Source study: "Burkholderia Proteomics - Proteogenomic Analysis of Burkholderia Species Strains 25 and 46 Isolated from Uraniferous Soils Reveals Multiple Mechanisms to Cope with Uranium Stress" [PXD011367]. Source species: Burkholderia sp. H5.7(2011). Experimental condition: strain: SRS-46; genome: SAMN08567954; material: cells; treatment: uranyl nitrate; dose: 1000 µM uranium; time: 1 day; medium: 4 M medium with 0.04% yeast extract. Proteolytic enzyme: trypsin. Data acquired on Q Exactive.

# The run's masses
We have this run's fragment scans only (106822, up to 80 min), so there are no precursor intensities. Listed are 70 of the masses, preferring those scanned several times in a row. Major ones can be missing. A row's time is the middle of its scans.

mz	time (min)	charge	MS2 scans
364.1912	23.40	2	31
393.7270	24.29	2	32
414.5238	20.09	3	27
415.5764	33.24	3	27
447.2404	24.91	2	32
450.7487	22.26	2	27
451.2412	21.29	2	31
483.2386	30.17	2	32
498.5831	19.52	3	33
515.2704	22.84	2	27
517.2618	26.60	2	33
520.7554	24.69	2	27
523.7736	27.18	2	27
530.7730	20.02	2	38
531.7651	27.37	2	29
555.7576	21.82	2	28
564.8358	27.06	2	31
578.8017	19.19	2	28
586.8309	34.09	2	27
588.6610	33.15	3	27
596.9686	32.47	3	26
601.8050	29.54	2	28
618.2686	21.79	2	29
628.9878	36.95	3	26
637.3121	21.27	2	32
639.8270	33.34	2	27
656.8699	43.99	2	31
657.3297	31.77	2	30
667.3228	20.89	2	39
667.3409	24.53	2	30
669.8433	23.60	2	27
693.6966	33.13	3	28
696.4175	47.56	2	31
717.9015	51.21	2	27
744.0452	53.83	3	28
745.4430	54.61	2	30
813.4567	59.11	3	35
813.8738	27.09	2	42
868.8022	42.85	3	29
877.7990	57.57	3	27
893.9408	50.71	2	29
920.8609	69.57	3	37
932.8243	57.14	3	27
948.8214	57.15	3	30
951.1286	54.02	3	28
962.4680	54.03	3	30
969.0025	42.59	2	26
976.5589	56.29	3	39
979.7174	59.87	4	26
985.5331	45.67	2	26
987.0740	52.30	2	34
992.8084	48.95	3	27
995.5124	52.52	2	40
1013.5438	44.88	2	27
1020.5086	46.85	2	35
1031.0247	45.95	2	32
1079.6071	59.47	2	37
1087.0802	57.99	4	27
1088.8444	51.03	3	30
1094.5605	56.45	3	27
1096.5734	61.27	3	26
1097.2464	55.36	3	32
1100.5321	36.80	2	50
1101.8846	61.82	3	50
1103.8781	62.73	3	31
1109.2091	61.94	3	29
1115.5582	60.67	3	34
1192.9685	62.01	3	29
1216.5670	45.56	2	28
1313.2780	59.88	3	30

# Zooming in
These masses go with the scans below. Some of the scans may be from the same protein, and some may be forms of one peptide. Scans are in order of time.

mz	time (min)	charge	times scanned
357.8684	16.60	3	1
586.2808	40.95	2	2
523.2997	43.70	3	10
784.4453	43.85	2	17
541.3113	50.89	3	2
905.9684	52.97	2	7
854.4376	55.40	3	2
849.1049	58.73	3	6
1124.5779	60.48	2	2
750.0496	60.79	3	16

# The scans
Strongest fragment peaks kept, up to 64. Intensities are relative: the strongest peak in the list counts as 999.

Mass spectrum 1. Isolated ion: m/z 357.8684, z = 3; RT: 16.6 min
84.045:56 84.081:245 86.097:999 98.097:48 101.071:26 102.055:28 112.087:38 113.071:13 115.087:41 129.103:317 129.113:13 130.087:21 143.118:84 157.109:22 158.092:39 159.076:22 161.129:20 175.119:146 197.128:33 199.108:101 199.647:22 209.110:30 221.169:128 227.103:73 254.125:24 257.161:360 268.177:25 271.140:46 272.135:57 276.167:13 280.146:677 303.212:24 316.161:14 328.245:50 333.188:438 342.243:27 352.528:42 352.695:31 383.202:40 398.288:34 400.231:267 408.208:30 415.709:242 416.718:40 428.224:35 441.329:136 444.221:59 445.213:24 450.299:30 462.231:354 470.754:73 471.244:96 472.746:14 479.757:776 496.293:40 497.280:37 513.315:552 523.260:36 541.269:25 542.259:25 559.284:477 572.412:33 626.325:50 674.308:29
Top hit: IKRDPEGTR [confident]
Source protein: TetR family transcriptional regulator (WI38_13960, A0A124KXU2, Burkholderia ubonensis)
Identified fragments:
y1: 175.12
y2: 276.17
y3: 333.19
y4: 462.23
y5: 559.28
y5++: 280.15
y6: 674.31
y7++: 415.71
y8++: 479.76
b3: 398.29
b3++: 199.65
b4: 513.32
b4++: 257.16
y1-H2O: 157.11
y1-NH3: 158.09
y3-NH3: 316.16
y4-H2O: 444.22
y5-H2O: 541.27
y5-NH3: 542.26
y5-H2O++: 271.14
y8-H2O++: 470.75
y8-NH3++: 471.24
b4-NH3: 496.29
internal-GT: 159.08
internal-PE-CO: 199.11
internal-PE: 227.10
internal-RD: 272.14
internal-KRD: 400.23
internal-KRDP: 497.28
E-H2O immonium: 84.05
K-NH3 immonium: 84.08
L/I immonium: 86.10
E immonium: 102.06
R-NH3 immonium: 112.09
R immonium: 129.11

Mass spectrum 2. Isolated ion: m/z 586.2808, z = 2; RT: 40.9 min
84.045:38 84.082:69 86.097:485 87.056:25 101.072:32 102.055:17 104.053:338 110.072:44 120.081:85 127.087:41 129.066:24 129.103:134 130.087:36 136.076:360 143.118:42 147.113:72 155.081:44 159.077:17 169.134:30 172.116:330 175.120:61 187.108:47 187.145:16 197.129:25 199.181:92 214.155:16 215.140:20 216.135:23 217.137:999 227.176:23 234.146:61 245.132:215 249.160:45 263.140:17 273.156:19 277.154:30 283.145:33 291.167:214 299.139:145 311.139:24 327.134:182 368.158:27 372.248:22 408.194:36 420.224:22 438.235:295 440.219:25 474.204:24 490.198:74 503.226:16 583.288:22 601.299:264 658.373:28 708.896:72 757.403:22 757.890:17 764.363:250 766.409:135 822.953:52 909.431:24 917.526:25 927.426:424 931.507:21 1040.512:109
Top hit: MLYYYFGSK [confident]
Source protein: TetR family transcriptional regulator (WI38_13960, A0A124KXU2, Burkholderia ubonensis)
Identified fragments:
y1: 147.11
y2: 234.15
y3: 291.17
y4: 438.24
y5: 601.30
y6: 764.36
y7: 927.43
y8: 1040.51
b2: 245.13
b3: 408.19
y1-H2O: 129.10
y1-NH3: 130.09
y2-H2O: 216.14
y3-H2O: 273.16
y4-H2O: 420.22
y5-H2O: 583.29
a2: 217.14
internal-LY-CO: 249.16
internal-LY: 277.15
internal-YF-CO: 283.15
internal-YY-CO: 299.14
internal-YF: 311.14
internal-YY: 327.13
internal-YFG: 368.16
internal-LYY: 440.22
internal-YYF: 474.20
internal-YYY: 490.20
K-NH3 immonium: 84.08
L/I immonium: 86.10
M immonium: 104.05
F immonium: 120.08
Y immonium: 136.08

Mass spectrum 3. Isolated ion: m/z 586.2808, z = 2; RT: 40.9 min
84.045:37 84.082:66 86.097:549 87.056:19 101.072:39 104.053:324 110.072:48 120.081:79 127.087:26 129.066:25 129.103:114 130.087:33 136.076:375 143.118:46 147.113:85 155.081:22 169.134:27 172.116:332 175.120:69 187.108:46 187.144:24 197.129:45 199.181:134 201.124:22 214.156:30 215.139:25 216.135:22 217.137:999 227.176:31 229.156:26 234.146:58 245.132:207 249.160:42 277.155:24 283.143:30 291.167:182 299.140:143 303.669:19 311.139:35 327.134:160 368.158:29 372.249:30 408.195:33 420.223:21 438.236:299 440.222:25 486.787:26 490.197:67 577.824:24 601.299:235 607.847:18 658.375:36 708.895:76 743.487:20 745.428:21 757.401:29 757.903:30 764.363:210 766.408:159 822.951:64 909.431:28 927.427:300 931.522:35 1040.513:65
The same precursor as scan 2 and at about the same time. Shared peaks include scan 2's y1, y2, y3, y4, y5, y6, y7 and y8.
Top hit: MLYYYFGSK [confident]
Source protein: TetR family transcriptional regulator (WI38_13960, A0A124KXU2, Burkholderia ubonensis)
Identified fragments:
y1: 147.11
y2: 234.15
y3: 291.17
y4: 438.24
y5: 601.30
y6: 764.36
y7: 927.43
y8: 1040.51
b2: 245.13
b3: 408.20
y1-H2O: 129.10
y1-NH3: 130.09
y2-H2O: 216.14
y4-H2O: 420.22
a2: 217.14
internal-LY-CO: 249.16
internal-LY: 277.16
internal-YF-CO: 283.14
internal-YY-CO: 299.14
internal-YF: 311.14
internal-YY: 327.13
internal-LYY: 440.22
internal-YYY: 490.20
K-NH3 immonium: 84.08
L/I immonium: 86.10
M immonium: 104.05
F immonium: 120.08
Y immonium: 136.08

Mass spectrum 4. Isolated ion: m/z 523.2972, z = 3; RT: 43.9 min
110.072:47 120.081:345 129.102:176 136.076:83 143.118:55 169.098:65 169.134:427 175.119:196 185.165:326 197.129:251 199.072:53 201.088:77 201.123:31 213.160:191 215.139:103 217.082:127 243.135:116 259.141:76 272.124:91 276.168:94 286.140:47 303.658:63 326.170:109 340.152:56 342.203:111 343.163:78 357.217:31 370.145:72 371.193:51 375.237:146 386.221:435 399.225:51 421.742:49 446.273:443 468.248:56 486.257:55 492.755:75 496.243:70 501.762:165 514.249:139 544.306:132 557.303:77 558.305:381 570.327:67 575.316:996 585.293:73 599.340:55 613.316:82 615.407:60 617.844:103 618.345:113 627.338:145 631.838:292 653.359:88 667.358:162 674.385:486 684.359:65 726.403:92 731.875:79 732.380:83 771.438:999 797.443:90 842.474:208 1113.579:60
Top hit: no reliable match

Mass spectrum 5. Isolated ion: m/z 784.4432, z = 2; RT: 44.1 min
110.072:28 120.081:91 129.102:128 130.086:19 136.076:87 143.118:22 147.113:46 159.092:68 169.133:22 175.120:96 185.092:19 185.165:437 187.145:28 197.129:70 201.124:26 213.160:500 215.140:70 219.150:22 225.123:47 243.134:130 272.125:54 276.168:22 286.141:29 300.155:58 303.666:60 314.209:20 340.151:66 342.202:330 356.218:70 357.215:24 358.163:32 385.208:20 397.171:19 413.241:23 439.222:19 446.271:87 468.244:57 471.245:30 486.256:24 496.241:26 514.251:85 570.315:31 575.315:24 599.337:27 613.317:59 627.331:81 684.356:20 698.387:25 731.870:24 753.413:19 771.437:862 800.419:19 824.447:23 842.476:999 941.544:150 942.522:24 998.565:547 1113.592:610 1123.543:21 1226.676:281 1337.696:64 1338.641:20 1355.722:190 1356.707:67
Top hit: unknown

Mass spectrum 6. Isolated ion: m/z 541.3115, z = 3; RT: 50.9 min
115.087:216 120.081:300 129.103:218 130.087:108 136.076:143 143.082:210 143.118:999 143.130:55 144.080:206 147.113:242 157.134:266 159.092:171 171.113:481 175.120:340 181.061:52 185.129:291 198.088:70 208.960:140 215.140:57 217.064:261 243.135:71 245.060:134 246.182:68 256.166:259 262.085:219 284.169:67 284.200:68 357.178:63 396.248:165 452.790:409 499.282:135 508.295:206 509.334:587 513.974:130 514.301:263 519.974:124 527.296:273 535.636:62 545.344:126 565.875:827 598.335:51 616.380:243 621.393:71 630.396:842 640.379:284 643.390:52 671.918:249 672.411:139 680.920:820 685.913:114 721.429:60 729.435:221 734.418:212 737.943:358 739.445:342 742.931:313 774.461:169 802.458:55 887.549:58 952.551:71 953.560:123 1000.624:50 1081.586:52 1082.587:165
Top hit: M[+15.9949]NTELLLAYLLRR [confident]
Source protein: TetR family transcriptional regulator (WI38_13960, A0A124KXU2, Burkholderia ubonensis)
Identified fragments:
y1: 175.12
y6++: 396.25
y7++: 452.79
y8++: 509.33
y9++: 565.88
y10++: 630.40
y11++: 680.92
y12++: 737.94
b2: 262.09
y6-NH3: 774.46
y7-NH3: 887.55
y8-NH3: 1000.62
y10-H2O++: 621.39
y11-H2O++: 671.92
y11-NH3++: 672.41
y12-NH3++: 729.44
b2-CH4SO: 198.09
b2-NH3: 245.06
precursor-CH4SO+++: 519.97
precursor-NH3+++: 535.64
internal-LA-CO: 157.13
internal-LA: 185.13
internal-EL-CO: 215.14
internal-EL: 243.14
Y immonium: 136.08

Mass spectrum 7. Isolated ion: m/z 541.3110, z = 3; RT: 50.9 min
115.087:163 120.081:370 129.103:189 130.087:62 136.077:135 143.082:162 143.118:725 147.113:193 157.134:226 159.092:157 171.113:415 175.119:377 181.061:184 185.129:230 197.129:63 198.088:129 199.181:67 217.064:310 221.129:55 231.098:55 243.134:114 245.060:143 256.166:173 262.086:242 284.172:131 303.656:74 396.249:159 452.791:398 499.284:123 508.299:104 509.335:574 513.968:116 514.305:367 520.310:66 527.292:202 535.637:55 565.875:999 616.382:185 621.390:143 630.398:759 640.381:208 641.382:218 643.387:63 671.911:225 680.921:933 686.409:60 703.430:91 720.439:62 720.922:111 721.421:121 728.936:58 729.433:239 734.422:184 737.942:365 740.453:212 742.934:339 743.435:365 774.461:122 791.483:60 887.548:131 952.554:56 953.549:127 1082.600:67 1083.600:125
Same precursor as scan 6 and at about the same time. Shared peaks include scan 6's y1, y6++, y7++, y8++, y9++, y10++, y11++ and y12++.
Top hit: M[+15.9949]NTELLLAYLLRR [confident]
Source protein: TetR family transcriptional regulator (WI38_13960, A0A124KXU2, Burkholderia ubonensis)
Identified fragments:
y1: 175.12
y6: 791.48
y6++: 396.25
y7++: 452.79
y8++: 509.34
y9++: 565.88
y10++: 630.40
y11++: 680.92
y12++: 737.94
b2: 262.09
y5-NH3: 703.43
y6-NH3: 774.46
y7-NH3: 887.55
y10-H2O++: 621.39
y11-H2O++: 671.91
y12-H2O++: 728.94
y12-NH3++: 729.43
b2-CH4SO: 198.09
b2-NH3: 245.06
precursor-NH3+++: 535.64
internal-LA-CO: 157.13
internal-LA: 185.13
internal-TE: 231.10
internal-EL: 243.13
Y immonium: 136.08

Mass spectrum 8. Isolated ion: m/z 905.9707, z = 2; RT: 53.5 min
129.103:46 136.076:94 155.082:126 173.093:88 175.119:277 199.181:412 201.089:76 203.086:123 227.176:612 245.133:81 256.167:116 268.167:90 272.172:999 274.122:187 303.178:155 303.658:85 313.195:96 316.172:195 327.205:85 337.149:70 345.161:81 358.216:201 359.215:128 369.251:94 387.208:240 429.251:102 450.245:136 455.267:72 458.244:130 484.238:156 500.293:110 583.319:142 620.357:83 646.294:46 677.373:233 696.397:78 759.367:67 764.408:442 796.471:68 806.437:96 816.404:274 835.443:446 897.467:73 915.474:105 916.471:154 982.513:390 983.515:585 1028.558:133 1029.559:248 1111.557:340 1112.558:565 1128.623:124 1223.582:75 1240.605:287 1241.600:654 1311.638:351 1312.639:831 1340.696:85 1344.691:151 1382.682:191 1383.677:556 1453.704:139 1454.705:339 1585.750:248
Top hit: ILMAAAEEFASGGLFGAR [fairly confident]
Source protein: TetR family transcriptional regulator (WI38_13960, A0A124KXU2, Burkholderia ubonensis)
Identified fragments:
y1: 175.12
y3: 303.18
y4: 450.25
y6: 620.36
y7: 677.37
y8: 764.41
y9: 835.44
y10: 982.51
y11: 1111.56
y12: 1240.61
y13: 1311.64
y14: 1382.68
y15: 1453.70
b2: 227.18
b3: 358.22
b4: 429.25
b5: 500.29
y12-NH3: 1223.58
a2: 199.18
internal-MAA: 274.12
internal-LMA: 316.17
internal-MAAA: 345.16
internal-LMAA: 387.21

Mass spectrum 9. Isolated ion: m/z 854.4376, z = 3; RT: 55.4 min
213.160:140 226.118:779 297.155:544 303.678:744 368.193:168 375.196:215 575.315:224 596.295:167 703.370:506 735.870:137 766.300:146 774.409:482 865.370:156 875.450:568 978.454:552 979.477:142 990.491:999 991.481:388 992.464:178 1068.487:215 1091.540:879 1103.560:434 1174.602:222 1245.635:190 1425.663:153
Top hit: VGGEEFM[+15.9949]VLLPQAALDTARSVGER [fairly confident]
Source protein: diguanylate cyclase (VL15_13930, A0A0J5ZY53, Burkholderia cepacia)
Identified fragments:
y6: 703.37
y7: 774.41
y8: 875.45
y9: 990.49
y10: 1103.56
y11: 1174.60
y12: 1245.64
y14++: 735.87
b7: 766.30
b8: 865.37
b9: 978.45
b10: 1091.54
internal-PQ: 226.12
internal-PQA: 297.16
internal-PQAALD: 596.30

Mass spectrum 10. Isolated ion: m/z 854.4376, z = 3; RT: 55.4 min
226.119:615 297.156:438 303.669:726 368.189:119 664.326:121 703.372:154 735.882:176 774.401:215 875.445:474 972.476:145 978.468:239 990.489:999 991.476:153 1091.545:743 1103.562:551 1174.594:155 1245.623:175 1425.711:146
Same precursor as scan 9 and at about the same time. Recurring here: scan 9's b10, y6, y7, y9, y10, y11, y12 and y14++.
Top hit: VGGEEFM[+15.9949]VLLPQAALDTARSVGER [leaning]; or VGGEEFM[+15.9949]VLLPQAGLDTARSIGER [doubtful]
Another sequence also explains some of the peaks.
Source protein: diguanylate cyclase (VL15_13930, A0A0J5ZY53, Burkholderia cepacia), if the peptide is right
Identified fragments (top candidate):
y6: 703.37
y7: 774.40
y9: 990.49
y10: 1103.56
y11: 1174.59
y12: 1245.62
y14++: 735.88
b9: 978.47
b10: 1091.55
y9-H2O: 972.48
internal-PQ: 226.12
internal-PQA: 297.16
internal-PQAA: 368.19

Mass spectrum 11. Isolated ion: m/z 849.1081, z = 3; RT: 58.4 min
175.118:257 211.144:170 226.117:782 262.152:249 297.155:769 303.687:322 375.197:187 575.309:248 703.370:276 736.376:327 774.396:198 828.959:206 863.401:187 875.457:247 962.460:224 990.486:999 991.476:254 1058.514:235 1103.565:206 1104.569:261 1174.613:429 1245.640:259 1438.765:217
Relative to scan 9, this peptide measures about 15.99 Da lighter. Shared peaks include that scan's y6, y8, y9, y10, y11 and y12. Shifted by that mass: scan 9's b9 to 962.46.
Top hit: VGGEEFMVLLPQAALDTARSVGER [fairly confident]
Source protein: diguanylate cyclase (VL15_13930, A0A0J5ZY53, Burkholderia cepacia)
Identified fragments:
y1: 175.12
y6: 703.37
y8: 875.46
y9: 990.49
y10: 1103.57
y11: 1174.61
y12: 1245.64
b9: 962.46
internal-PQA: 297.16
y10 isotope: 1104.57

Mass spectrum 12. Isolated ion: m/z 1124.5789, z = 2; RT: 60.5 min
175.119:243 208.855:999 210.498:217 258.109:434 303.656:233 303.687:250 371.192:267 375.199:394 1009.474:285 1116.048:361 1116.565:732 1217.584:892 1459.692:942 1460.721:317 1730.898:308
Top hit: EQLFTAVLEHAFSALTDAER [fairly confident]
Source protein: TetR family transcriptional regulator (WI38_13960, A0A124KXU2, Burkholderia ubonensis)
Identified fragments:
y1: 175.12
y3: 375.20
y11: 1217.58
b2: 258.11
b3: 371.19
precursor-NH3++: 1116.05

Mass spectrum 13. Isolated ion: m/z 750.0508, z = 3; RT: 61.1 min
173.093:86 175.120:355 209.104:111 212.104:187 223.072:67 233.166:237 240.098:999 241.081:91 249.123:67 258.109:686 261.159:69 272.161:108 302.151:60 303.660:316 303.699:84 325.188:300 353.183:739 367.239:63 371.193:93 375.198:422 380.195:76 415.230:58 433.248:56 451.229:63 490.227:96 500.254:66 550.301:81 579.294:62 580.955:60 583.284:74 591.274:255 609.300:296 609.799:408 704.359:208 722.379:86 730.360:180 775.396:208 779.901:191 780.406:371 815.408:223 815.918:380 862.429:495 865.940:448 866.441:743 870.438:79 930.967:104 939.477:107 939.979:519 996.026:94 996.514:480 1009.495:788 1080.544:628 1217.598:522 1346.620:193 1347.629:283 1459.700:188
Same neutral mass as scan 12, in a different charge state. Recurring here: that scan's b2, b3, y1, y3 and y11.
Top hit: EQLFTAVLEHAFSALTDAER [confident]
Source protein: TetR family transcriptional regulator (WI38_13960, A0A124KXU2, Burkholderia ubonensis)
Identified fragments:
y1: 175.12
y3: 375.20
y4: 490.23
y5: 591.27
y6: 704.36
y7: 775.40
y8: 862.43
y9: 1009.50
y10: 1080.54
y11: 1217.60
y11++: 609.30
y12: 1346.62
y13++: 730.36
y14++: 779.90
y15++: 815.41
y16++: 865.94
y17++: 939.48
y18++: 996.03
b2: 258.11
b3: 371.19
y17-NH3++: 930.97
b2-H2O: 240.10
b2-NH3: 241.08
b3-H2O: 353.18
b4-H2O: 500.25
internal-TA: 173.09
internal-HA: 209.10
internal-LF-CO: 233.17
internal-FT: 249.12
internal-LF: 261.16
internal-TAV: 272.16
internal-LEH: 380.20
internal-LFTA: 433.25
internal-LEHA: 451.23
y11++ isotope: 609.80
y16++ isotope: 866.44
y12 isotope: 1347.63

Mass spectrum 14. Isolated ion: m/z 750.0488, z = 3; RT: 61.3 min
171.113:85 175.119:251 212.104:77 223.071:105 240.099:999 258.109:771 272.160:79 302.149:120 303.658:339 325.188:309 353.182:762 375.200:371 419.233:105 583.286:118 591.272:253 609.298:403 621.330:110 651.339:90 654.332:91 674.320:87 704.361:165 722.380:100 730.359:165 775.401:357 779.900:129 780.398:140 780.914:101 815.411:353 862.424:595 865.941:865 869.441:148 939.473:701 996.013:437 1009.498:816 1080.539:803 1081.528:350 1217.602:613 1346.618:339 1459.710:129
The same precursor as scan 13 and at about the same time. Shared peaks include that scan's y11++, y12, y13++, y14++, y15++, y16++, y17++ and y18++.
Top hit: EQLFTAVLEHAFSALTDAER [confident]
Source protein: TetR family transcriptional regulator (WI38_13960, A0A124KXU2, Burkholderia ubonensis)
Identified fragments:
y1: 175.12
y3: 375.20
y5: 591.27
y6: 704.36
y7: 775.40
y8: 862.42
y9: 1009.50
y10: 1080.54
y11: 1217.60
y11++: 609.30
y12: 1346.62
y13: 1459.71
y13++: 730.36
y14++: 779.90
y15++: 815.41
y16++: 865.94
y17++: 939.47
y18++: 996.01
b2: 258.11
b2-H2O: 240.10
b3-H2O: 353.18
internal-AV: 171.11
internal-TAV: 272.16
y14++ isotope: 780.40

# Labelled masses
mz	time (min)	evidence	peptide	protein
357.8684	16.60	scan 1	IKRDPEGTR	TetR family transcriptional regulator (A0A124KXU2)
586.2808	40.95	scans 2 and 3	MLYYYFGSK	TetR family transcriptional regulator (A0A124KXU2)
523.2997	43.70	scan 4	unknown	-
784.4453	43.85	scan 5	unknown	-
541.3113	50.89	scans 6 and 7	M[+15.9949]NTELLLAYLLRR	TetR family transcriptional regulator (A0A124KXU2)
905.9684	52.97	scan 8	ILMAAAEEFASGGLFGAR	TetR family transcriptional regulator (A0A124KXU2)
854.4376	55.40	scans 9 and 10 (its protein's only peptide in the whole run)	VGGEEFM[+15.9949]VLLPQAALDTARSVGER	diguanylate cyclase (A0A0J5ZY53) (rests on one peptide)
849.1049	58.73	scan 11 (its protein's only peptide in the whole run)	VGGEEFMVLLPQAALDTARSVGER	diguanylate cyclase (A0A0J5ZY53) (rests on one peptide)
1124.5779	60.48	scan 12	EQLFTAVLEHAFSALTDAER	TetR family transcriptional regulator (A0A124KXU2)
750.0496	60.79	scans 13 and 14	EQLFTAVLEHAFSALTDAER	TetR family transcriptional regulator (A0A124KXU2)

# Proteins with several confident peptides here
- Scans 1, 2, 3, 6, 7, 8, 12, 13 and 14: 5 peptides of TetR family transcriptional regulator (WI38_13960, A0A124KXU2, Burkholderia ubonensis). These scans cover residues 6-14, 17-34, 48-76 and 198-210 of its 210 residues.